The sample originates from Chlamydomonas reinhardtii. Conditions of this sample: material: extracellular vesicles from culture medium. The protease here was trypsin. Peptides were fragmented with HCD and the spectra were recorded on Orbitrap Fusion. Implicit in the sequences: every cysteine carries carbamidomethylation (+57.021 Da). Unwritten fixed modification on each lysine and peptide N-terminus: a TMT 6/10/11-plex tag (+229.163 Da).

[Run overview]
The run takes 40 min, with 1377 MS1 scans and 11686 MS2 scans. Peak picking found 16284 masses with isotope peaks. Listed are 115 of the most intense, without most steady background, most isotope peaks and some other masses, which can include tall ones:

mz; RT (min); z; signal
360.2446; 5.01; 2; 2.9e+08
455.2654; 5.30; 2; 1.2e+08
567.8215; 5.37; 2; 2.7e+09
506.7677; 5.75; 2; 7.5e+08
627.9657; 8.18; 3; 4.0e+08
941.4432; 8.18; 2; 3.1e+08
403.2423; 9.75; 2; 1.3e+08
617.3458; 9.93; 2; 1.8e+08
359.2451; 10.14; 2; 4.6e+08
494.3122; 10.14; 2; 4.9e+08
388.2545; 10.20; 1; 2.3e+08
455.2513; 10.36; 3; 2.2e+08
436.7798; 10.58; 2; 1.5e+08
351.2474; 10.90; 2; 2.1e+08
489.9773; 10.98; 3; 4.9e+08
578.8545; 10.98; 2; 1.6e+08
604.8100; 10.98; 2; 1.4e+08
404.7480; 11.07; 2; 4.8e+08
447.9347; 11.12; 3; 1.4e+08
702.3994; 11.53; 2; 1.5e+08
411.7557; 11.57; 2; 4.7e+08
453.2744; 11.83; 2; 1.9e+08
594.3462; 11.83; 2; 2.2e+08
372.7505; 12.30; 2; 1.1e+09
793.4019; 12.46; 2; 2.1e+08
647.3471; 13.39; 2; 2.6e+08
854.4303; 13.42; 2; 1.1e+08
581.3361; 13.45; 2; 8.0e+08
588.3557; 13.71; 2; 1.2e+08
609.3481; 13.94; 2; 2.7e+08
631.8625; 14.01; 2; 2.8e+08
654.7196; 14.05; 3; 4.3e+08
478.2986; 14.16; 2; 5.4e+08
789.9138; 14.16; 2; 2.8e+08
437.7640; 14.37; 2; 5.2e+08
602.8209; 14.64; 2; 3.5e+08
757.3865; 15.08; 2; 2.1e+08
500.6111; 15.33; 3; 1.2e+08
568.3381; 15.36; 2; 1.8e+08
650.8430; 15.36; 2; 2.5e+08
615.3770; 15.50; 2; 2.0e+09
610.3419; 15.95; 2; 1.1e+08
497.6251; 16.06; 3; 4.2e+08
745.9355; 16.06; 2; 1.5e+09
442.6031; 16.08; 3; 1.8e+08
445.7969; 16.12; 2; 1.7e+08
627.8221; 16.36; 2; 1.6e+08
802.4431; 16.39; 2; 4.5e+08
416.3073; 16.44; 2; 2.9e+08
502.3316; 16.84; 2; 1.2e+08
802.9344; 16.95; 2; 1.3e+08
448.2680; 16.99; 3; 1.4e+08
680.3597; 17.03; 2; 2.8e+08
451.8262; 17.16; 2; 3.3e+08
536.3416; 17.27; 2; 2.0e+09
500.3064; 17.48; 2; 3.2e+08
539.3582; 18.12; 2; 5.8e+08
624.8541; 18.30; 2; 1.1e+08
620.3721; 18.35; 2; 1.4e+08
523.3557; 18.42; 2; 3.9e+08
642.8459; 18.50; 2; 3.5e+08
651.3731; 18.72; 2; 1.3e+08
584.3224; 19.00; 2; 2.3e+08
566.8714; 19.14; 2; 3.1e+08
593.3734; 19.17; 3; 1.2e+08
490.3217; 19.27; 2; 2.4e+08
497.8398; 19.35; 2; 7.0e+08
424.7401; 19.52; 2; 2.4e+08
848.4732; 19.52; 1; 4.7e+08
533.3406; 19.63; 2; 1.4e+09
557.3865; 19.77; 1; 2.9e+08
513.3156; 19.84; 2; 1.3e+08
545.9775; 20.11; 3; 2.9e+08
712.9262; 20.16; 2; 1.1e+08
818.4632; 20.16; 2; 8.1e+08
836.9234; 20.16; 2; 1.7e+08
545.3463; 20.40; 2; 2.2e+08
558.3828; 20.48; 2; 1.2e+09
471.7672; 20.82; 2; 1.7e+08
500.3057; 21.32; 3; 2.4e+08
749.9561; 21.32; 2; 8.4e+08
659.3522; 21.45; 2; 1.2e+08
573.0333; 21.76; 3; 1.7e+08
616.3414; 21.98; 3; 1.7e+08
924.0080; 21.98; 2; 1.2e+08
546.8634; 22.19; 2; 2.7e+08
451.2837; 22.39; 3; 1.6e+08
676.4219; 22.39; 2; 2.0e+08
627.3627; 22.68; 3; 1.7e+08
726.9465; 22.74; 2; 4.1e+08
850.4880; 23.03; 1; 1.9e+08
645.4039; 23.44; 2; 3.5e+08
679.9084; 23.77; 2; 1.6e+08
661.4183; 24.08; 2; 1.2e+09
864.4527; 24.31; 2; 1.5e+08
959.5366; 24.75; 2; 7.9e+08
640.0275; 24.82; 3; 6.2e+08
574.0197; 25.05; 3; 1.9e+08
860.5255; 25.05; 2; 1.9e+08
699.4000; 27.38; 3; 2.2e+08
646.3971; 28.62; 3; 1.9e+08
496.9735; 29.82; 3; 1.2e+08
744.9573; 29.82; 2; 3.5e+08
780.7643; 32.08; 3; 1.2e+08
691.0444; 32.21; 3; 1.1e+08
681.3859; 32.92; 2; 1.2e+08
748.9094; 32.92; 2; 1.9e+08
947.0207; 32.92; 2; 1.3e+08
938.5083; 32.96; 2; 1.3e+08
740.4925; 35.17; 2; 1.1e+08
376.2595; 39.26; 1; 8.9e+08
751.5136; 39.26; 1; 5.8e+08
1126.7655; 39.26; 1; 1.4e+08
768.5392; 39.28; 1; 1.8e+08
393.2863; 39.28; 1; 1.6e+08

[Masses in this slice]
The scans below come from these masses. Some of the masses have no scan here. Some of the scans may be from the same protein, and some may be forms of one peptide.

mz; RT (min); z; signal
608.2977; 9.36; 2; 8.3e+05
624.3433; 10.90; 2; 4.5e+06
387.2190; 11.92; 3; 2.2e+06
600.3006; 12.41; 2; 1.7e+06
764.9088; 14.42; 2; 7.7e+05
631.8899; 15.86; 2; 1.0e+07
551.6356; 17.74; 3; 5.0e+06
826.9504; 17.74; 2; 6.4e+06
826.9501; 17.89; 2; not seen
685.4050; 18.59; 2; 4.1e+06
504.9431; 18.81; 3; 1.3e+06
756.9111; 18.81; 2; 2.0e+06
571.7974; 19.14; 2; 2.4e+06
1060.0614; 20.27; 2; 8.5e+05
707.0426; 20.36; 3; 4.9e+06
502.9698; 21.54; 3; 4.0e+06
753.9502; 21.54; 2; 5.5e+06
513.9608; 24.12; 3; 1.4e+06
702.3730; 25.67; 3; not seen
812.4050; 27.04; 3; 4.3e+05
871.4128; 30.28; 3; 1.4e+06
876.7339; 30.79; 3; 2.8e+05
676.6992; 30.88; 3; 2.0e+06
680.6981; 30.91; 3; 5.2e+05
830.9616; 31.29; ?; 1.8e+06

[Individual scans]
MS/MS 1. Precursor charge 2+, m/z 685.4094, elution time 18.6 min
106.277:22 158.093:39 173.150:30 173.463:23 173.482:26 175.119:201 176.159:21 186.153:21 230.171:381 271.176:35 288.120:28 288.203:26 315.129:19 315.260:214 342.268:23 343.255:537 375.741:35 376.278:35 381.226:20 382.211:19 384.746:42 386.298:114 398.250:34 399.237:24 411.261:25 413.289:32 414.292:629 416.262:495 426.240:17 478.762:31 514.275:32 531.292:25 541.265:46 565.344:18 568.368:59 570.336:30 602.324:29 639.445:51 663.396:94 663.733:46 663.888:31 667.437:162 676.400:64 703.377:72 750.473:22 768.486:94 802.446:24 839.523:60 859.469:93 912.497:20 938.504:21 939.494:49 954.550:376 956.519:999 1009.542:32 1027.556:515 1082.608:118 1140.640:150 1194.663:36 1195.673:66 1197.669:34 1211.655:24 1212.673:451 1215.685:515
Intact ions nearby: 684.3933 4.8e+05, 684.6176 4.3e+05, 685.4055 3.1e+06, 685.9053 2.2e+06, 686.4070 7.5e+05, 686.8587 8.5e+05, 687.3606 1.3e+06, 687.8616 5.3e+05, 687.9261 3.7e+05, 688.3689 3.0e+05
ID: LAPGVTADQLR
P(correct): 0.90
Next best: none
Protein: Probable N-acetyl-gamma-glutamyl-phosphate reductase, chloroplastic (CHLRE_03g146187v5, A8J2X6)
Fragment annotation: 175.12 = y1+, 288.20 = y2+, 416.26 = y3+, 531.29 = y4+, 602.32 = y5+, 703.38 = y6+, 802.45 = y7+, 859.47 = y8+, 956.52 = y9+, 478.76 = y9++, 1027.56 = y10+, 514.28 = y10++, 343.26 = b1+, 414.29 = b2+, 568.37 = b4+, 667.44 = b5+, 768.49 = b6+, 839.52 = b7+, 954.55 = b8+, 1082.61 = b9+, 158.09 = y1-NH3+, 271.18 = y2-NH3+, 398.25 = y3-H2O+, 399.24 = y3-NH3+, 938.50 = y9-H2O+, 939.49 = y9-NH3+, 1009.54 = y10-H2O+, 750.47 = b6-H2O+, 315.26 = a1+, 386.30 = a2+, 639.45 = a5+, 676.40 = precursor-H2O++, 288.12 = internal TAD, 315.13 = internal ADQ, 541.27 = internal PGVTAD, 230.17 = intact tag

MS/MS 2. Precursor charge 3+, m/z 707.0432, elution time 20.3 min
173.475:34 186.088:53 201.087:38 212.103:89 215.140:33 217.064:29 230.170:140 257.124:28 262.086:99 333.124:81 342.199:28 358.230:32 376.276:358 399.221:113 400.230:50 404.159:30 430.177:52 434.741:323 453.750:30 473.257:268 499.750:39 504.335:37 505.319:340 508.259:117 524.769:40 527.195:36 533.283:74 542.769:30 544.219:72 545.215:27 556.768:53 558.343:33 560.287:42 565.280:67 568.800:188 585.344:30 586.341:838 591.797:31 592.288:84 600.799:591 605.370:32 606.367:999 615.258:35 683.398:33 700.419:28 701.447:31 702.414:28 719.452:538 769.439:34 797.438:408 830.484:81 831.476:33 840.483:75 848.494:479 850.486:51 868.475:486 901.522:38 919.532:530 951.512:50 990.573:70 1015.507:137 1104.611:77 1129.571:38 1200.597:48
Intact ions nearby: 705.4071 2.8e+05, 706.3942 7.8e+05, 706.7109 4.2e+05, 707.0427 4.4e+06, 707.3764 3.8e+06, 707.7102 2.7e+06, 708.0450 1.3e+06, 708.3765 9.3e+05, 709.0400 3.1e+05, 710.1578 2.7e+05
ID: QDLPNAM(+15.99)NAAEITEK
P(correct): 0.99
Next best: none
Protein: ADP-ribosylation factor (CHLRE_02g142687v5, A8IL29)
Fragment annotation: 376.28 = y1+, 505.32 = y2+, 606.37 = y3+, 719.45 = y4+, 848.49 = y5+, 919.53 = y6+, 990.57 = y7+, 1104.61 = y8+, 358.23 = b1+, 473.26 = b2+, 586.34 = b3+, 683.40 = b4+, 797.44 = b5+, 868.48 = b6+, 1015.51 = b7+, 1200.60 = b9+, 701.45 = y4-H2O+, 830.48 = y5-H2O+, 831.48 = y5-NH3+, 901.52 = y6-H2O+, 951.51 = b7-CH4SO+, 558.34 = a3+, 769.44 = a5+, 840.48 = a6+, 186.09 = internal NA, 201.09 = internal AE, 212.10 = internal PN, 215.14 = internal IT, 257.12 = internal NAA, 262.09 = internal M(+15.99)N, 333.12 = internal NAM(+15.99), 404.16 = internal AM(+15.99)NA, 430.18 = internal PNAM(+15.99), 544.22 = internal PNAM(+15.99)N, 615.26 = internal PNAM(+15.99)NA, 230.17 = intact tag

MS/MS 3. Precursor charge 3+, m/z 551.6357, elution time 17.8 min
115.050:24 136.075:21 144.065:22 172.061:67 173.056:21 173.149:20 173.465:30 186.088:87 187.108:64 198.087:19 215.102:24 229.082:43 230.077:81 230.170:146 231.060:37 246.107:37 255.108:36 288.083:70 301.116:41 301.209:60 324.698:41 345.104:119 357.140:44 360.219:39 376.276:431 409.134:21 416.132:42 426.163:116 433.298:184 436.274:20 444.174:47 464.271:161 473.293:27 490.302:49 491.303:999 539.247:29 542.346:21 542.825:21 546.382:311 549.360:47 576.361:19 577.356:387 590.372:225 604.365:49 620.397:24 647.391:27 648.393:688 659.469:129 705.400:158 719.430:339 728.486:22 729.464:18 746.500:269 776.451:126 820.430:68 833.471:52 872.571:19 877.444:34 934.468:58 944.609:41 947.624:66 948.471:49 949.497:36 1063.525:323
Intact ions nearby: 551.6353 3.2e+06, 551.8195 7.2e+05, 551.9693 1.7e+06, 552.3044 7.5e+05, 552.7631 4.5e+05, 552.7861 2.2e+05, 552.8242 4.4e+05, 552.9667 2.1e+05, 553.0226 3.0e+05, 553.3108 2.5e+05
ID: AYLAAGGDDVDK
P(correct): 0.99
Next best: none
Protein: Intraflagellar transport protein 172 (IFT172, Q5DM57)
Fragment annotation: 376.28 = y1+, 491.30 = y2+, 590.37 = y3+, 705.40 = y4+, 820.43 = y5+, 877.44 = y6+, 934.47 = y7+, 301.21 = b1+, 464.27 = b2+, 577.36 = b3+, 648.39 = b4+, 719.43 = b5+, 776.45 = b6+, 833.47 = b7+, 1063.53 = b9+, 473.29 = y2-H2O+, 436.27 = a2+, 549.36 = a3+, 620.40 = a4+, 115.05 = internal GG, 173.06 = internal GD, 186.09 = internal AGG, 187.11 = internal DV-CO, 215.10 = internal DV, 230.08 = internal GGD, 231.06 = internal DD, 288.08 = internal GDD, 301.12 = internal AGGD, 345.10 = internal GGDD, 136.08 = imm(Y), 230.17 = intact tag

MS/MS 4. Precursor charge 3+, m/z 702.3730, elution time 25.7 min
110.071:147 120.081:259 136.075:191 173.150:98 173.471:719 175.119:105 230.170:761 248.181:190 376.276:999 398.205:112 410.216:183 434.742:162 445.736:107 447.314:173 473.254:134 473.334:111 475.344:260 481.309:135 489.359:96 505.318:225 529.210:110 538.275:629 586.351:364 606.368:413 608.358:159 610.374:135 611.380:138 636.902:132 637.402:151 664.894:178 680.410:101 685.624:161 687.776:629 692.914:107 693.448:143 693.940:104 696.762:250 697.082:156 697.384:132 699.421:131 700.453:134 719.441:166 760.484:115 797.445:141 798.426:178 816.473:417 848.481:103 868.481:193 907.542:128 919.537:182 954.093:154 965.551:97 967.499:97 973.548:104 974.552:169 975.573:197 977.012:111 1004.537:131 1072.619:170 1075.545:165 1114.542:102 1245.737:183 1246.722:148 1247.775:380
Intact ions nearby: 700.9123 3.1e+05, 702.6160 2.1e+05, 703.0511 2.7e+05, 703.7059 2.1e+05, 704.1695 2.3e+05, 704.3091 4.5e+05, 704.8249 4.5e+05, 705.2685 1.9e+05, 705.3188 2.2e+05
ID: QDLPNAMN(+0.98)AAEITEK as its M+1 isotope
P(correct): 0.90
Next best: none
Protein: ADP-ribosylation factor (CHLRE_02g142687v5, A8IL29)
Fragment annotation: 376.28 = y1+, 505.32 = y2+, 606.37 = y3+, 719.44 = y4+, 848.48 = y5+, 919.54 = y6+, 473.25 = b2+, 586.35 = b3+, 797.45 = b5+, 868.48 = b6+, 1114.54 = b8+, 973.55 = y7-NH3+, 529.21 = internal PNAMN(+0.98), 230.17 = intact tag, 974.55 = y7-NH3+ iso1

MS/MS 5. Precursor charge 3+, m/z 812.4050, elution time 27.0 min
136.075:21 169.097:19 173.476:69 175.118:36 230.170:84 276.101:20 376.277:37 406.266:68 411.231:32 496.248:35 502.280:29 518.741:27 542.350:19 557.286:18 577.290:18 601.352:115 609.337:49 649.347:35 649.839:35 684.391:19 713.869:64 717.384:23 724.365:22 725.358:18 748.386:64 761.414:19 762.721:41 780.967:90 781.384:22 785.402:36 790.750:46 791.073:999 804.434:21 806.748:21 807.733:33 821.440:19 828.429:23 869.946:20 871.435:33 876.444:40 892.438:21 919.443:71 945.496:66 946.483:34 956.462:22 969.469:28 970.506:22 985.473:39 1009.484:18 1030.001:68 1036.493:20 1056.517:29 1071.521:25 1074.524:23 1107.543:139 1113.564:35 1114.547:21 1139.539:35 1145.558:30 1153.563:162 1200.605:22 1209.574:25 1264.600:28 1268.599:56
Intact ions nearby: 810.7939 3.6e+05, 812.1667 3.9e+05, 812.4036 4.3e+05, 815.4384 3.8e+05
ID: M(+15.99)FQELDEALYEECKR
P(correct): 0.90
Next best: none
Protein: Serine/threonine protein phosphatase 2A regulatory subunit (CHLRE_13g567800v5, A8HS05)
Fragment annotation: 175.12 = y1+, 821.44 = y4+, 411.23 = y4++, 1113.56 = y6+, 557.29 = y6++, 649.35 = y8++, 713.87 = y9++, 892.44 = y12++, 956.46 = y13++, 1030.00 = y14++, 781.38 = b4+, 1009.48 = b6+, 1209.57 = b8+, 804.43 = y4-NH3+, 717.38 = b4-CH4SO+, 876.44 = b5-H2O+, 945.50 = b6-CH4SO+, 791.07 = precursor-CH4SO+++, 136.08 = imm(Y), 230.17 = intact tag

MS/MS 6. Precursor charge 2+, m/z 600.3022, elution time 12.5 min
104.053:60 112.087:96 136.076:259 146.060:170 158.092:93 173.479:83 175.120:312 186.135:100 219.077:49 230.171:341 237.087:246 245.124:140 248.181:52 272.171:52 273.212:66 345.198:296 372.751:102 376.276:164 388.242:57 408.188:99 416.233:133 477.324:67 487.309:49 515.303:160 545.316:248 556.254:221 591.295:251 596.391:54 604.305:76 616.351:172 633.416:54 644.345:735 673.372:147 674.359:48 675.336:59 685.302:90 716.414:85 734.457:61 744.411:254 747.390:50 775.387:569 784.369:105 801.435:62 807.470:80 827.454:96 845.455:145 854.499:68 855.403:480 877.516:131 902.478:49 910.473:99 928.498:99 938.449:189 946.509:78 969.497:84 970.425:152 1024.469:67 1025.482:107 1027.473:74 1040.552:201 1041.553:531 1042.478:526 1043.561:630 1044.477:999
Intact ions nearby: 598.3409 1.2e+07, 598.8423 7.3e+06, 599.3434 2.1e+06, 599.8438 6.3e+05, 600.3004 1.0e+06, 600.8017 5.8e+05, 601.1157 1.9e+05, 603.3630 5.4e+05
ID: DAVEMYSR
P(correct): 0.99
Next best: none
Protein: Intraflagellar transport protein 172 (IFT172, Q5DM57)
Fragment annotation: 175.12 = y1+, 556.25 = y4+, 685.30 = y5+, 784.37 = y6+, 855.40 = y7+, 345.20 = b1+, 416.23 = b2+, 515.30 = b3+, 644.35 = b4+, 775.39 = b5+, 938.45 = b6+, 1025.48 = b7+, 158.09 = y1-NH3+, 245.12 = y2-NH3+, 408.19 = y3-NH3+, 388.24 = a2+, 487.31 = a3+, 616.35 = a4+, 747.39 = a5+, 591.30 = precursor-H2O++, 104.05 = imm(M), 112.09 = imm(R-NH3), 136.08 = imm(Y), 230.17 = intact tag

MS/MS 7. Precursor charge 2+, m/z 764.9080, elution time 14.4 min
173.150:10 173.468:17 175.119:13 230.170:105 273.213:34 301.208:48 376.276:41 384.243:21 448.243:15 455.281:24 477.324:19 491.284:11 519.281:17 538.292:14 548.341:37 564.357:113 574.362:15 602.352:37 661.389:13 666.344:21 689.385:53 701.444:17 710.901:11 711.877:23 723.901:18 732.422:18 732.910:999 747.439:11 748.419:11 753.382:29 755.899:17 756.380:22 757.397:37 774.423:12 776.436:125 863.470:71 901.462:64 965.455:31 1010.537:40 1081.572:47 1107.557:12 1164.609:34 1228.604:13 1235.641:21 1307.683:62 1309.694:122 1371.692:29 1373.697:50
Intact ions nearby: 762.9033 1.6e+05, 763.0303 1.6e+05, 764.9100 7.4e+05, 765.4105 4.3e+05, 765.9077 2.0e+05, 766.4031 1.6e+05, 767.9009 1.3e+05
ID: AM(+15.99)AFSPDSTK
P(correct): 0.99
Next best: none
Protein: Intraflagellar transport protein 172 (IFT172, Q5DM57)
Fragment annotation: 376.28 = y1+, 477.32 = y2+, 564.36 = y3+, 776.44 = y5+, 863.47 = y6+, 1010.54 = y7+, 1081.57 = y8+, 1228.60 = y9+, 301.21 = b1+, 448.24 = b2+, 519.28 = b3+, 666.34 = b4+, 753.38 = b5+, 965.46 = b7+, 1164.61 = y9-CH4SO+, 384.24 = b2-CH4SO+, 455.28 = b3-CH4SO+, 602.35 = b4-CH4SO+, 689.39 = b5-CH4SO+, 901.46 = b7-CH4SO+, 273.21 = a1+, 491.28 = a3+, 732.91 = precursor-CH4SO++, 755.90 = precursor-H2O++, 230.17 = intact tag

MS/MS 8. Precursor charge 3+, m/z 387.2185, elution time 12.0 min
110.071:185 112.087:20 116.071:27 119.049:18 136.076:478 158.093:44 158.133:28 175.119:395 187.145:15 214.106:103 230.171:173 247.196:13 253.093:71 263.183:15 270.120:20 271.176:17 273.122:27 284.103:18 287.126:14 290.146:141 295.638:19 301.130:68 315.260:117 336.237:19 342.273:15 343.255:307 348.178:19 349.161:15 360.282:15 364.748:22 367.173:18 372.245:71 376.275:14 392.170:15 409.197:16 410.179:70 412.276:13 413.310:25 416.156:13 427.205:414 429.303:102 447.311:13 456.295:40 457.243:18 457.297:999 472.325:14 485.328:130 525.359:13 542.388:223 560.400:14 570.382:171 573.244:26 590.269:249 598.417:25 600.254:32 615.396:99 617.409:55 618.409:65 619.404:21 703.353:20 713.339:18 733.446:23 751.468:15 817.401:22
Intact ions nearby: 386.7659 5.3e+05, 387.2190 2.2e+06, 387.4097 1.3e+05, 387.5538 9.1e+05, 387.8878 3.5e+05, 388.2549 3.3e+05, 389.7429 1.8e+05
ID: INIYHDR
P(correct): 0.99
Next best: none
Protein: Intraflagellar transport protein 172 (IFT172, Q5DM57)
Fragment annotation: 175.12 = y1+, 290.15 = y2+, 427.21 = y3+, 214.11 = y3++, 590.27 = y4+, 295.64 = y4++, 703.35 = y5+, 817.40 = y6+, 409.20 = y6++, 343.26 = b1+, 457.30 = b2+, 570.38 = b3+, 733.45 = b4+, 158.09 = y1-NH3+, 273.12 = y2-NH3+, 410.18 = y3-NH3+, 573.24 = y4-NH3+, 287.13 = y4-NH3++, 315.26 = a1+, 429.30 = a2+, 542.39 = a3+, 253.09 = internal HD, 301.13 = internal YH, 416.16 = internal YHD, 110.07 = imm(H), 112.09 = imm(R-NH3), 136.08 = imm(Y), 230.17 = intact tag

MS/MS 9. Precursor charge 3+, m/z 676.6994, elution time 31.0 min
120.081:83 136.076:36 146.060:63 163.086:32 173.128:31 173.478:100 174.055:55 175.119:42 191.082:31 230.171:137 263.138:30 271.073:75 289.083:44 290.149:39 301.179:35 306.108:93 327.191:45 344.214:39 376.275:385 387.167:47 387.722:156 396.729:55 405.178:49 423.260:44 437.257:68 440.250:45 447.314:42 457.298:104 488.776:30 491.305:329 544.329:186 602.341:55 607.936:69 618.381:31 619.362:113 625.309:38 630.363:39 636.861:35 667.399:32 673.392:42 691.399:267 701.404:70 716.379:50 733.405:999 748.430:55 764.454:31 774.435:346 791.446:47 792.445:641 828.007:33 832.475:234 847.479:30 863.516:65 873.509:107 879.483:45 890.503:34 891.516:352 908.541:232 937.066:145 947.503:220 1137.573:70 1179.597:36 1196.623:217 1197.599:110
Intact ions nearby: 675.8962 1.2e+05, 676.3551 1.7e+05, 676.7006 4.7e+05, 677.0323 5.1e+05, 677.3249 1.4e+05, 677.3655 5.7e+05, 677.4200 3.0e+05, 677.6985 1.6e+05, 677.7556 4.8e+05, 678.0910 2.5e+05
ID: NISFTVW(+3.99)DVGGQDK
P(correct): 0.90
Next best: none
Protein: ADP-ribosylation factor (CHLRE_02g142687v5, A8IL29)
Fragment annotation: 376.28 = y1+, 491.31 = y2+, 619.36 = y3+, 733.41 = y5+, 832.48 = y6+, 947.50 = y7+, 1137.57 = y8+, 344.21 = b1+, 457.30 = b2+, 544.33 = b3+, 691.40 = b4+, 792.45 = b5+, 891.52 = b6+, 1196.62 = b8+, 602.34 = y3-NH3+, 301.18 = y3-H2O++, 716.38 = y5-NH3+, 673.39 = b4-H2O+, 774.44 = b5-H2O+, 873.51 = b6-H2O+, 1179.60 = b8-NH3+, 764.45 = a5+, 863.52 = a6+, 290.15 = internal VW(+3.99), 306.11 = internal W(+3.99)D, 405.18 = internal VW(+3.99)D, 120.08 = imm(F), 230.17 = intact tag

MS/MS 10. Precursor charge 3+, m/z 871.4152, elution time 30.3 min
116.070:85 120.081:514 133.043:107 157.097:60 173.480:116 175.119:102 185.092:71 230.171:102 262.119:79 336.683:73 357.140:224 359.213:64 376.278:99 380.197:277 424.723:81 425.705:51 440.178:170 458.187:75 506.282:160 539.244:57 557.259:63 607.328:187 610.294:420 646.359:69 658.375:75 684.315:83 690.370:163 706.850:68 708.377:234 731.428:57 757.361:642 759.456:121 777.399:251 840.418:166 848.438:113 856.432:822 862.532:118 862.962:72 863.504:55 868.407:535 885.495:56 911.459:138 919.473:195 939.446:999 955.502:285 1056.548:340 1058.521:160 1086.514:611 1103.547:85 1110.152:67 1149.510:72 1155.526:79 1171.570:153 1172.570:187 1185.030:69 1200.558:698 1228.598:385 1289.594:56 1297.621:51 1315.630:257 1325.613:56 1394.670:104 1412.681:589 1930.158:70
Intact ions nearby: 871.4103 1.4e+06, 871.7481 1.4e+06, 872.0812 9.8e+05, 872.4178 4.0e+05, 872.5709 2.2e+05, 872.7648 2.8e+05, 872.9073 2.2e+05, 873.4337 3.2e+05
ID: EFTTCAFNPSGDTVVFGTYNR
P(correct): 0.99
Next best: none
Protein: Intraflagellar transport protein 172 (IFT172, Q5DM57)
Fragment annotation: 175.12 = y1+, 610.29 = y5+, 757.36 = y6+, 856.43 = y7+, 955.50 = y8+, 1056.55 = y9+, 1171.57 = y10+, 1228.60 = y11+, 1315.63 = y12+, 1412.68 = y13+, 706.85 = y13++, 359.21 = b1+, 506.28 = b2+, 607.33 = b3+, 708.38 = b4+, 868.41 = b5+, 939.45 = b6+, 1086.51 = b7+, 1200.56 = b8+, 1297.62 = b9+, 1394.67 = y13-H2O+, 690.37 = b4-H2O+, 840.42 = a5+, 1058.52 = a7+, 157.10 = internal PS-CO, 185.09 = internal PS, 262.12 = internal FN, 357.14 = internal PSGD, 458.19 = internal PSGDT, 557.26 = internal PSGDTV, 120.08 = imm(F), 133.04 = imm(C(cam)), 230.17 = intact tag, 1172.57 = y10+ iso1

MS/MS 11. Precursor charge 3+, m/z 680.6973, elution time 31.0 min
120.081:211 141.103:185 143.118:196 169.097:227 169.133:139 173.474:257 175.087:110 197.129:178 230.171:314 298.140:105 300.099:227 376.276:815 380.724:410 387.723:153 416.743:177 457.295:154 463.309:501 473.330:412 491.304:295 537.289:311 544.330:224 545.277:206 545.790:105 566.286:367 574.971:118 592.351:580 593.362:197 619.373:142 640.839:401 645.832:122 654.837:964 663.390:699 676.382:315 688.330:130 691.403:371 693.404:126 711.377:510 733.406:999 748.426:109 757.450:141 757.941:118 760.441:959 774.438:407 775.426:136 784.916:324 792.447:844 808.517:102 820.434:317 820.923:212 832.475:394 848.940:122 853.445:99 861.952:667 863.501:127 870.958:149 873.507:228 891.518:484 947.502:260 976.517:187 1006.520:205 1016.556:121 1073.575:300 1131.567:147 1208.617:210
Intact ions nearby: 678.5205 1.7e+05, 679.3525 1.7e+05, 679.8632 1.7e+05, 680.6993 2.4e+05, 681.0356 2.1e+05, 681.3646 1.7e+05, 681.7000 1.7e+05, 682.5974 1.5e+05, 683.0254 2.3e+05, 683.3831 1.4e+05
Against scan 9, the neutral mass is about 11.99 Da heavier. The peaks in common include scan 9's b4+, b5+, b6+, y1+, y2+, y5+, y6+ and y7+. Shifted by that mass: that scan's b8+ to 1208.62.
ID: NISFTVW(+15.99)DVGGQDK
P(correct): 0.90
Next best: none
Protein: ADP-ribosylation factor (CHLRE_02g142687v5, A8IL29)
Fragment annotation: 376.28 = y1+, 491.30 = y2+, 676.38 = y4+, 733.41 = y5+, 832.48 = y6+, 416.74 = y6++, 947.50 = y7+, 848.94 = y13++, 457.30 = b2+, 544.33 = b3+, 691.40 = b4+, 792.45 = b5+, 891.52 = b6+, 1208.62 = b8+, 1131.57 = y8-H2O+, 566.29 = y8-H2O++, 774.44 = b5-H2O+, 775.43 = b5-NH3+, 873.51 = b6-H2O+, 120.08 = imm(F), 230.17 = intact tag

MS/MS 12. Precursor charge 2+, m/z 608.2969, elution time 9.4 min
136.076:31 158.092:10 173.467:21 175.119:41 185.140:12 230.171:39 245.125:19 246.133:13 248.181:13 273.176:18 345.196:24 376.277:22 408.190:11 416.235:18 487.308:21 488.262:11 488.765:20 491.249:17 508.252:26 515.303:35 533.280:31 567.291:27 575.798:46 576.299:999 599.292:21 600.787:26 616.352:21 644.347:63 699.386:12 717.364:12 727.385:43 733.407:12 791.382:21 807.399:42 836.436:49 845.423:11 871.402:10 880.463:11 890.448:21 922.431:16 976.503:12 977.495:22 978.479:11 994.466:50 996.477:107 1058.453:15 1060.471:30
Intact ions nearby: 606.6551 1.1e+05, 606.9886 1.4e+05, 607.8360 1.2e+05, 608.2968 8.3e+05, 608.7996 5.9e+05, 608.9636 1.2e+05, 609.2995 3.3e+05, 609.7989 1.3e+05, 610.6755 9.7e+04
Relative to scan 6, the neutral mass is about 15.99 Da heavier. The peaks in common include scan 6's b1+, b2+, b3+, b4+ and y1+. Shifted by that mass: that scan's b5+ to 791.38, y7+ to 871.40.
ID: DAVEM(+15.99)YSR
P(correct): 0.99
Next best: none
Protein: Intraflagellar transport protein 172 (IFT172, Q5DM57)
Fragment annotation: 175.12 = y1+, 871.40 = y7+, 345.20 = b1+, 416.24 = b2+, 515.30 = b3+, 644.35 = b4+, 791.38 = b5+, 158.09 = y1-NH3+, 245.13 = y2-NH3+, 408.19 = y3-NH3+, 508.25 = y4-CH4SO+, 807.40 = y7-CH4SO+, 727.39 = b5-CH4SO+, 890.45 = b6-CH4SO+, 487.31 = a3+, 616.35 = a4+, 576.30 = precursor-CH4SO++, 599.29 = precursor-H2O++, 136.08 = imm(Y), 230.17 = intact tag

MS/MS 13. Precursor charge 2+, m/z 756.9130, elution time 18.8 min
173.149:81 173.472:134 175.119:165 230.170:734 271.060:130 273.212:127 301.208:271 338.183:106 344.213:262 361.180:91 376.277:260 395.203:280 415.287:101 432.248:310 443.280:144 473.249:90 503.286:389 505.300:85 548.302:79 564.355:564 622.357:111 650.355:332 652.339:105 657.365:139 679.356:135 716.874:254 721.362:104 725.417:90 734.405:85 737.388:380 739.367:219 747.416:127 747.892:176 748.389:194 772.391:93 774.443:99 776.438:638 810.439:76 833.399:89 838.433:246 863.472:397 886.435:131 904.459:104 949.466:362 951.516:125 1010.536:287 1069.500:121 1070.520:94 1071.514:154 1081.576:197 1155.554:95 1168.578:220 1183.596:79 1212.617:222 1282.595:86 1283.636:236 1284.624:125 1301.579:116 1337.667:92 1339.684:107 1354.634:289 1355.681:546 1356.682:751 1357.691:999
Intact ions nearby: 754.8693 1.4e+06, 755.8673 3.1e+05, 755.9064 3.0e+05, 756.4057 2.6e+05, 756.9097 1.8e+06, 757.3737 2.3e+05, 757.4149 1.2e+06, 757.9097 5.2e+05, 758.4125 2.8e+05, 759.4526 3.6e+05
Compared with scan 7, this peptide measures about 15.99 Da lighter. Shared peaks include scan 7's b1+, y1+, y3+, y5+, y6+, y7+ and y8+. Shifted by that mass: scan 7's b2+ to 432.25, b3+ to 503.29, b4+ to 650.36, b5+ to 737.39, b7+ to 949.47.
ID: AMAFSPDSTK
P(correct): 0.99
Next best: none
Protein: Intraflagellar transport protein 172 (IFT172, Q5DM57)
Fragment annotation: 376.28 = y1+, 564.36 = y3+, 776.44 = y5+, 863.47 = y6+, 1010.54 = y7+, 1081.58 = y8+, 1212.62 = y9+, 301.21 = b1+, 432.25 = b2+, 503.29 = b3+, 650.36 = b4+, 737.39 = b5+, 949.47 = b7+, 273.21 = a1+, 622.36 = a4+, 230.17 = intact tag

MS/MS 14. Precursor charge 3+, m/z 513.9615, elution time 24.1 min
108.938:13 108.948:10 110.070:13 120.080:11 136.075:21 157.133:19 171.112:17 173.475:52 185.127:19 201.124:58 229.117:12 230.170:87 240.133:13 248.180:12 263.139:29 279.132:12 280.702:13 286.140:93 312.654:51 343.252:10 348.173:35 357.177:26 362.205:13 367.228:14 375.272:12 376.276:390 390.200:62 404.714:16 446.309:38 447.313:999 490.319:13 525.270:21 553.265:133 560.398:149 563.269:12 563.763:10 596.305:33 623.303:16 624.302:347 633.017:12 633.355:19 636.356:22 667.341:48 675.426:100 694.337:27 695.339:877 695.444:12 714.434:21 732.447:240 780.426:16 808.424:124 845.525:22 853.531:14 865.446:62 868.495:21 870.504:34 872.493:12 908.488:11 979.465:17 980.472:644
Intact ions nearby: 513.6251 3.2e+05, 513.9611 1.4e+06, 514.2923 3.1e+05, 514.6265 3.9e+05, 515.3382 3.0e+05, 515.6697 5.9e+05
ID: CYAALGDIAK
P(correct): 0.99
Next best: none
Protein: Intraflagellar transport protein 172 (IFT172, Q5DM57)
Fragment annotation: 376.28 = y1+, 447.31 = y2+, 560.40 = y3+, 280.70 = y3++, 675.43 = y4+, 732.45 = y5+, 845.53 = y6+, 390.20 = b1+, 553.27 = b2+, 624.30 = b3+, 695.34 = b4+, 808.42 = b5+, 865.45 = b6+, 980.47 = b7+, 714.43 = y5-H2O+, 362.21 = a1+, 525.27 = a2+, 596.31 = a3+, 667.34 = a4+, 780.43 = a5+, 157.13 = internal AL-CO, 171.11 = internal LG, 185.13 = internal AL, 201.12 = internal DI-CO, 229.12 = internal DI, 286.14 = internal LGD, 357.18 = internal ALGD, 136.08 = imm(Y), 230.17 = intact tag

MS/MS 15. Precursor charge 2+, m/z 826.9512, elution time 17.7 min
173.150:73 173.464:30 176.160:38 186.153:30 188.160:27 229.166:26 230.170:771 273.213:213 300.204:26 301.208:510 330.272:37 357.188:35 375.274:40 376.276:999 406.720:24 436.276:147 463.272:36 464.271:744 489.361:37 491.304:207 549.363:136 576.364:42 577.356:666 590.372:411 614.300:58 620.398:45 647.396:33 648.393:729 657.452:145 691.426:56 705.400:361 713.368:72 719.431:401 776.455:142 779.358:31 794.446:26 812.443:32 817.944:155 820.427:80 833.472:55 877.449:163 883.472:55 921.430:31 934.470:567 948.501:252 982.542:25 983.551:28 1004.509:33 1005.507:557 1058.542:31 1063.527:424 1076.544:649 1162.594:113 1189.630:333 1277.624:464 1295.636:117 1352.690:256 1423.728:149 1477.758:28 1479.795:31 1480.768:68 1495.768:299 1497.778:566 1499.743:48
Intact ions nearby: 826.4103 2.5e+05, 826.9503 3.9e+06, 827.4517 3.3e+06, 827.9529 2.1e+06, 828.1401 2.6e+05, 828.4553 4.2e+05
Same neutral mass as scan 3, at another charge and at about the same time. The peaks in common include scan 3's b9+, y1+, y2+, y3+, y4+, y5+, y6+ and y7+.
ID: AYLAAGGDDVDK
P(correct): 0.99
Next best: none
Protein: Intraflagellar transport protein 172 (IFT172, Q5DM57)
Fragment annotation: 376.28 = y1+, 491.30 = y2+, 590.37 = y3+, 705.40 = y4+, 820.43 = y5+, 877.45 = y6+, 934.47 = y7+, 1005.51 = y8+, 1076.54 = y9+, 1189.63 = y10+, 1352.69 = y11+, 301.21 = b1+, 464.27 = b2+, 577.36 = b3+, 648.39 = b4+, 719.43 = b5+, 776.46 = b6+, 833.47 = b7+, 948.50 = b8+, 1063.53 = b9+, 1162.59 = b10+, 1277.62 = b11+, 1058.54 = y9-H2O+, 273.21 = a1+, 436.28 = a2+, 549.36 = a3+, 620.40 = a4+, 817.94 = precursor-H2O++, 230.17 = intact tag

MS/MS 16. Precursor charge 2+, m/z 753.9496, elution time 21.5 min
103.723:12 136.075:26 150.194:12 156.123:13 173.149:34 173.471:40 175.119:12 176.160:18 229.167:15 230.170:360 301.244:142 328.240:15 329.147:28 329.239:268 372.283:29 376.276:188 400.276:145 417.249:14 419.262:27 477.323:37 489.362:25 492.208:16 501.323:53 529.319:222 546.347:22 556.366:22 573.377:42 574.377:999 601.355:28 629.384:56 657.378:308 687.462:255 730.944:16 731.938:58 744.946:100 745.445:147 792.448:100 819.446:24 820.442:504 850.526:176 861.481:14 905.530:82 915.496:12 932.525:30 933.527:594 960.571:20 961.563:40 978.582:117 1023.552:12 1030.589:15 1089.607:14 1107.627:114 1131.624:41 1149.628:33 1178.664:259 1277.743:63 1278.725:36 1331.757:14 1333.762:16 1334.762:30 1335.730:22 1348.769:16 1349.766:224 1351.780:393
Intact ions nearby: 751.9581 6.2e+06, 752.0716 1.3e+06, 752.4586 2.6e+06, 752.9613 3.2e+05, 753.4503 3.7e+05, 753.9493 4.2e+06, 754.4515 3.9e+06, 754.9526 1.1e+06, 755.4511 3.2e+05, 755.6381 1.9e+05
ID: VAEQYLPTK
P(correct): 0.99
Next best: none
Protein: Intraflagellar transport protein 172 (IFT172, Q5DM57)
Fragment annotation: 376.28 = y1+, 477.32 = y2+, 574.38 = y3+, 687.46 = y4+, 850.53 = y5+, 978.58 = y6+, 1107.63 = y7+, 1178.66 = y8+, 329.24 = b1+, 400.28 = b2+, 529.32 = b3+, 657.38 = b4+, 820.44 = b5+, 933.53 = b6+, 1030.59 = b7+, 1131.62 = b8+, 556.37 = y3-H2O+, 417.25 = y5-NH3++, 960.57 = y6-H2O+, 961.56 = y6-NH3+, 1089.61 = y7-H2O+, 301.24 = a1+, 372.28 = a2+, 501.32 = a3+, 629.38 = a4+, 792.45 = a5+, 905.53 = a6+, 744.95 = precursor-H2O++, 745.45 = precursor-NH3++, 329.15 = internal AEQ, 492.21 = internal AEQY, 136.08 = imm(Y), 230.17 = intact tag

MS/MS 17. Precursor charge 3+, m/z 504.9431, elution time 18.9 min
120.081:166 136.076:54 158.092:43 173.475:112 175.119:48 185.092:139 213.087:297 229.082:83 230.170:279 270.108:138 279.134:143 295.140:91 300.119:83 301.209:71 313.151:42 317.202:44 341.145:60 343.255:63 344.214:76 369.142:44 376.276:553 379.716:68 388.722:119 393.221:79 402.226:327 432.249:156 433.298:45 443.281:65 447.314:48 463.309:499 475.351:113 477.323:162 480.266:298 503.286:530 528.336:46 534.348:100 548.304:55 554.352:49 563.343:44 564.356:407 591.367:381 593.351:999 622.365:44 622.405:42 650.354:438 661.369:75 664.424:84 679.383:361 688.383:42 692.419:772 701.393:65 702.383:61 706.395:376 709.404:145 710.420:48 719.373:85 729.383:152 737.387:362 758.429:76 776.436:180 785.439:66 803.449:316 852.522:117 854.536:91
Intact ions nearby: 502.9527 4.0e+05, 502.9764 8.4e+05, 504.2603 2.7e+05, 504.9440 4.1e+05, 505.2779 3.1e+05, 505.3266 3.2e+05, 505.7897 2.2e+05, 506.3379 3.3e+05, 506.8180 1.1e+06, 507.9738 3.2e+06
The same neutral mass as scan 13, at another charge and at about the same time. Recurring here: scan 13's b1+, b2+, b3+, b4+, b5+, y1+, y3+ and y5+.
ID: AMAFSPDSTK
P(correct): 0.99
Next best: none
Protein: Intraflagellar transport protein 172 (IFT172, Q5DM57)
Fragment annotation: 376.28 = y1+, 477.32 = y2+, 564.36 = y3+, 679.38 = y4+, 776.44 = y5+, 388.72 = y5++, 301.21 = b1+, 432.25 = b2+, 503.29 = b3+, 650.35 = b4+, 737.39 = b5+, 661.37 = y4-H2O+, 758.43 = y5-H2O+, 379.72 = y5-H2O++, 719.37 = b5-H2O+, 300.12 = internal SPD, 120.08 = imm(F), 230.17 = intact tag

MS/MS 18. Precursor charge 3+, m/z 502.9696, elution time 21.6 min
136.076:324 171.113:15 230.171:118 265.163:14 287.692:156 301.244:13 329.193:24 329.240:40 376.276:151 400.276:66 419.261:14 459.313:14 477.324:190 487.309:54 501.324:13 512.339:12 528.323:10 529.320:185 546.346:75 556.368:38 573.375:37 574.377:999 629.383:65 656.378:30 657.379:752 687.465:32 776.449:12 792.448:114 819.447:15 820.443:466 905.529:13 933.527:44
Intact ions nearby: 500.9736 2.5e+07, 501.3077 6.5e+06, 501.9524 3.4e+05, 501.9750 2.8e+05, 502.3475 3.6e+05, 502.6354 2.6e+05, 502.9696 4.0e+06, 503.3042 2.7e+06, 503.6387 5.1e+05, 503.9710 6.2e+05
Same neutral mass as scan 16, at another charge and at about the same time. Recurring here: scan 16's b3+, b4+, b5+, b6+, y1+, y2+, y3+ and y4+.
ID: VAEQYLPTK
P(correct): 0.99
Next best: none
Protein: Intraflagellar transport protein 172 (IFT172, Q5DM57)
Fragment annotation: 376.28 = y1+, 477.32 = y2+, 574.38 = y3+, 287.69 = y3++, 687.47 = y4+, 329.24 = b1+, 400.28 = b2+, 529.32 = b3+, 657.38 = b4+, 820.44 = b5+, 933.53 = b6+, 459.31 = y2-H2O+, 556.37 = y3-H2O+, 301.24 = a1+, 501.32 = a3+, 629.38 = a4+, 792.45 = a5+, 905.53 = a6+, 136.08 = imm(Y), 230.17 = intact tag

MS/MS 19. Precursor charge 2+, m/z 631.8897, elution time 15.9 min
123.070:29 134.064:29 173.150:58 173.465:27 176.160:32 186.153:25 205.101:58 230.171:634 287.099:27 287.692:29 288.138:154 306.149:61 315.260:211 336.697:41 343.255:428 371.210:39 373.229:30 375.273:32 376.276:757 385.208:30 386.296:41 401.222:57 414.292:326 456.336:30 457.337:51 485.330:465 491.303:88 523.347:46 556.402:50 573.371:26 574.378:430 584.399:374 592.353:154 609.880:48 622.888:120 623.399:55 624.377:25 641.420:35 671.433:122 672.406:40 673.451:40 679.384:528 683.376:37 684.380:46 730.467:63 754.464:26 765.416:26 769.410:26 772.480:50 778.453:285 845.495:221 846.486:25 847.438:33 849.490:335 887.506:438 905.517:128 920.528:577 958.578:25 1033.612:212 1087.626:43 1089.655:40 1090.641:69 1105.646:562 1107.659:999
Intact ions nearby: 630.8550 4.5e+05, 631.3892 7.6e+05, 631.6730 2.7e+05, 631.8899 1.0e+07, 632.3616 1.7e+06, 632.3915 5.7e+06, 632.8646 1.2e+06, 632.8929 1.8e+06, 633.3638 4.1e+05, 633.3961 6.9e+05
ID: LAAVSTDK
P(correct): 0.99
Next best: none
Protein: Intraflagellar transport protein 172 (IFT172, Q5DM57)
Fragment annotation: 376.28 = y1+, 491.30 = y2+, 592.35 = y3+, 679.38 = y4+, 778.45 = y5+, 849.49 = y6+, 920.53 = y7+, 343.26 = b1+, 414.29 = b2+, 485.33 = b3+, 584.40 = b4+, 671.43 = b5+, 772.48 = b6+, 887.51 = b7+, 754.46 = b6-H2O+, 315.26 = a1+, 386.30 = a2+, 457.34 = a3+, 556.40 = a4+, 622.89 = precursor-H2O++, 230.17 = intact tag

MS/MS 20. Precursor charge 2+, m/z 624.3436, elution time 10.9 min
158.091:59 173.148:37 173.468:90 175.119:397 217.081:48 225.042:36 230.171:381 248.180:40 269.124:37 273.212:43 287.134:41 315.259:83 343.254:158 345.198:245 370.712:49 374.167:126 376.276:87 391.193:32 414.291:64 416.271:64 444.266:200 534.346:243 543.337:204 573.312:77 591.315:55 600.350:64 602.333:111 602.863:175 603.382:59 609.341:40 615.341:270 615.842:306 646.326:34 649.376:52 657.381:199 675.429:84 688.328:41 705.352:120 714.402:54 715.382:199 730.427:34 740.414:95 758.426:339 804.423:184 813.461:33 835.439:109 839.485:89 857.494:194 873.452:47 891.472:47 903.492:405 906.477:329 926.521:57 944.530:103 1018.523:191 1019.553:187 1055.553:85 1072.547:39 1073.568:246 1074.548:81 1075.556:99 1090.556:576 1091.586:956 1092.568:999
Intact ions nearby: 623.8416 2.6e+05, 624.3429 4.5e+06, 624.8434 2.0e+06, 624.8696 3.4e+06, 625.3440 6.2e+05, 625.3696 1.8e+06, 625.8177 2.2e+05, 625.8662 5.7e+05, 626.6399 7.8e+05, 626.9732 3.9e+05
ID: DVVNTVSER
P(correct): 0.99
Next best: none
Protein: Intraflagellar transport protein 172 (IFT172, Q5DM57)
Fragment annotation: 175.12 = y1+, 391.19 = y3+, 591.32 = y5+, 705.35 = y6+, 804.42 = y7+, 903.49 = y8+, 345.20 = b1+, 444.27 = b2+, 543.34 = b3+, 657.38 = b4+, 758.43 = b5+, 857.49 = b6+, 944.53 = b7+, 1073.57 = b8+, 158.09 = y1-NH3+, 287.13 = y2-NH3+, 374.17 = y3-NH3+, 688.33 = y6-NH3+, 740.41 = b5-H2O+, 839.49 = b6-H2O+, 926.52 = b7-H2O+, 1055.55 = b8-H2O+, 416.27 = a2+, 730.43 = a5+, 615.34 = precursor-H2O++, 230.17 = intact tag, 615.84 = precursor-H2O++ iso1
Probable second peptide in the scan: IAGEDGTK (2+), giving 376.28 = y1+, 414.29 = b2+, 534.35 = y3+, 649.38 = y4+, 715.38 = b5+, 835.44 = y6+, 873.45 = b7+, 906.48 = y7+

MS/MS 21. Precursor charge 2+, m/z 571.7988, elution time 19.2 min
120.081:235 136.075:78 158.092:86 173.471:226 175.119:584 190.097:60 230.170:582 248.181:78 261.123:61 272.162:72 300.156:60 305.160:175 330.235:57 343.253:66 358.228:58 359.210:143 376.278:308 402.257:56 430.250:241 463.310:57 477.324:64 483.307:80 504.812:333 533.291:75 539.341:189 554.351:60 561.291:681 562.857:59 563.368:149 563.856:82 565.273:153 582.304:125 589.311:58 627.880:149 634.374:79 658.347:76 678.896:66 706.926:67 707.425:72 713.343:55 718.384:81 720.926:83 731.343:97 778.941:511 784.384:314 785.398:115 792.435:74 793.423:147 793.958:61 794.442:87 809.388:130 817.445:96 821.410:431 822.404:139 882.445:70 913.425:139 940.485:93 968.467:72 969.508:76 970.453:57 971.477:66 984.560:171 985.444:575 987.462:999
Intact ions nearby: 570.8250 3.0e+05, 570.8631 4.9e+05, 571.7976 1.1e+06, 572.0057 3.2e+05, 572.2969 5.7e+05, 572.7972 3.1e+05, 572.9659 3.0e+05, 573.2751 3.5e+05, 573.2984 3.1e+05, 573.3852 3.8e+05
ID: EAMPYFR
P(correct): 0.99
Next best: none
Protein: Intraflagellar transport protein 172 (IFT172, Q5DM57)
Fragment annotation: 175.12 = y1+, 582.30 = y4+, 713.34 = y5+, 784.38 = y6+, 359.21 = b1+, 430.25 = b2+, 561.29 = b3+, 658.35 = b4+, 821.41 = b5+, 968.47 = b6+, 158.09 = y1-NH3+, 305.16 = y2-NH3+, 565.27 = y4-NH3+, 402.26 = a2+, 533.29 = a3+, 940.49 = a6+, 120.08 = imm(F), 136.08 = imm(Y), 230.17 = intact tag

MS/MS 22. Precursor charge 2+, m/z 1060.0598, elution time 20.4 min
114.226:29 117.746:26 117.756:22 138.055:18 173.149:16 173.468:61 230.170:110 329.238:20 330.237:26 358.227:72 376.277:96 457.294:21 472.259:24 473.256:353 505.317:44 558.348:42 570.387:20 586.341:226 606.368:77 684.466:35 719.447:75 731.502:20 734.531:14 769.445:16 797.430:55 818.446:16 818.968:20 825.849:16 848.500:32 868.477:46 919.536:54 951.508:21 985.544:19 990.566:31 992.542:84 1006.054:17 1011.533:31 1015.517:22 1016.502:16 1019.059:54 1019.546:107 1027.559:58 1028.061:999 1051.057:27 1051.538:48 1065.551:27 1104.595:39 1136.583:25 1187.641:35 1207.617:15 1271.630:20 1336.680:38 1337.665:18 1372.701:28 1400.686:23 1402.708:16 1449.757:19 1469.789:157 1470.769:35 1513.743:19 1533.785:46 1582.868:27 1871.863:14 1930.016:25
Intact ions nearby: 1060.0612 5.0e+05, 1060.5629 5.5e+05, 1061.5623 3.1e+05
The same neutral mass as scan 2, in a different charge state and at about the same time. Recurring here: scan 2's y1+, y2+, y3+, y4+, y5+, y6+, y7+ and y8+.
ID: QDLPNAM(+15.99)NAAEITEK
P(correct): 0.99
Next best: none
Protein: ADP-ribosylation factor (CHLRE_02g142687v5, A8IL29)
Fragment annotation: 376.28 = y1+, 505.32 = y2+, 606.37 = y3+, 719.45 = y4+, 848.50 = y5+, 919.54 = y6+, 990.57 = y7+, 1104.60 = y8+, 1533.79 = y12+, 358.23 = b1+, 473.26 = b2+, 586.34 = b3+, 797.43 = b5+, 868.48 = b6+, 1015.52 = b7+, 1271.63 = b10+, 1400.69 = b11+, 1513.74 = b12+, 1469.79 = y12-CH4SO+, 1582.87 = y13-CH4SO+, 951.51 = b7-CH4SO+, 1065.55 = b8-CH4SO+, 1336.68 = b11-CH4SO+, 1449.76 = b12-CH4SO+, 330.24 = a1+, 558.35 = a3+, 769.45 = a5+, 1028.06 = precursor-CH4SO++, 1051.06 = precursor-H2O++, 1051.54 = precursor-NH3++, 230.17 = intact tag

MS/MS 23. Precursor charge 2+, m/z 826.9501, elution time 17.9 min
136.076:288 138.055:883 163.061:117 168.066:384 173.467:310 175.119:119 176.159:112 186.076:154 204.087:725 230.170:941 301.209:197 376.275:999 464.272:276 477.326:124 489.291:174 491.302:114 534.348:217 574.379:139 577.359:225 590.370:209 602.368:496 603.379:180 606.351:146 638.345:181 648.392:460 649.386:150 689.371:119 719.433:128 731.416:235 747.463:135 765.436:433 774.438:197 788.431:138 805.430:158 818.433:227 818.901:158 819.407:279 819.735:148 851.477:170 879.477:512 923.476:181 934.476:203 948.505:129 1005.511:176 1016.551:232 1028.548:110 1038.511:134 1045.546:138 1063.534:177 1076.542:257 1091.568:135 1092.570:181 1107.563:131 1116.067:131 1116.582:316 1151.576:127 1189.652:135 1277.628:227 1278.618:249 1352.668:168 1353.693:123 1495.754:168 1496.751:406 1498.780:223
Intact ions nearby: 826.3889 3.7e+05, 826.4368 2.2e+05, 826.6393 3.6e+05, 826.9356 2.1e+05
Same neutral mass as scan 3, at another charge and at about the same time. Recurring here: scan 3's b3+, b4+, b5+, b9+, y1+, y2+, y3+ and y7+.
ID: AYLAAGGDDVDK
P(correct): 0.99
Next best: none
Protein: Intraflagellar transport protein 172 (IFT172, Q5DM57)
Fragment annotation: 376.28 = y1+, 491.30 = y2+, 590.37 = y3+, 934.48 = y7+, 1005.51 = y8+, 1076.54 = y9+, 1189.65 = y10+, 301.21 = b1+, 464.27 = b2+, 577.36 = b3+, 648.39 = b4+, 719.43 = b5+, 948.51 = b8+, 1063.53 = b9+, 1277.63 = b11+, 818.43 = precursor-NH3++, 136.08 = imm(Y), 230.17 = intact tag

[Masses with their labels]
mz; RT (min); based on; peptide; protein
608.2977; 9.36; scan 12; DAVEM(+15.99)YSR; IFT172
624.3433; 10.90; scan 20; DVVNTVSER; IFT172
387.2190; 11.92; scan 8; INIYHDR; IFT172
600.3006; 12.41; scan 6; DAVEMYSR; IFT172
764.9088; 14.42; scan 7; AM(+15.99)AFSPDSTK; IFT172
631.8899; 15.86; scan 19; LAAVSTDK; IFT172
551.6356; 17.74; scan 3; AYLAAGGDDVDK; IFT172
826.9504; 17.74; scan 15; AYLAAGGDDVDK; IFT172
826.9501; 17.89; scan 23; AYLAAGGDDVDK; IFT172
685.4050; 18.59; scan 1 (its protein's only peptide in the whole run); LAPGVTADQLR; Probable N-acetyl-gamma-glutamyl-phosphate reductase, chloroplastic (A8J2X6) (rests on one peptide)
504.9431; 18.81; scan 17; AMAFSPDSTK; IFT172
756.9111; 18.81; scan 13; AMAFSPDSTK; IFT172
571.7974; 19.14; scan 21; EAMPYFR; IFT172
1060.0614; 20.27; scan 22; QDLPNAM(+15.99)NAAEITEK; ADP-ribosylation factor (A8IL29)
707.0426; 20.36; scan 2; QDLPNAM(+15.99)NAAEITEK; ADP-ribosylation factor (A8IL29)
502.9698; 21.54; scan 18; VAEQYLPTK; IFT172
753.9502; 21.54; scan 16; VAEQYLPTK; IFT172
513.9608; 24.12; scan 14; CYAALGDIAK; IFT172
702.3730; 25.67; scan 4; QDLPNAMN(+0.98)AAEITEK as its M+1 isotope; ADP-ribosylation factor (A8IL29)
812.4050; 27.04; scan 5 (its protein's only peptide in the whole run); M(+15.99)FQELDEALYEECKR; Serine/threonine protein phosphatase 2A regulatory subunit (A8HS05) (rests on one peptide)
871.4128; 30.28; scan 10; EFTTCAFNPSGDTVVFGTYNR; IFT172
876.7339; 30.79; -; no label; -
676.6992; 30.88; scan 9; NISFTVW(+3.99)DVGGQDK; ADP-ribosylation factor (A8IL29)
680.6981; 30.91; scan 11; NISFTVW(+15.99)DVGGQDK; ADP-ribosylation factor (A8IL29)
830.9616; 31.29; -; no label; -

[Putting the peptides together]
- Scans 2, 4, 9, 11 and 22: 2 peptides of ADP-ribosylation factor (CHLRE_02g142687v5, A8IL29). These scans cover residues 60-73 and 128-142 of its 181 residues.
- Scans 3, 6, 7, 8, 10, 12, 13, 14, 15, 16, 17, 18, 19, 20, 21 and 23: 10 peptides of Intraflagellar transport protein 172 (IFT172, Q5DM57). These scans cover residues 31-38, 70-79, 247-267, 365-371, 651-660, 914-920, 947-954, 997-1008, 1254-1262 and 1343-1351 of its 1755 residues.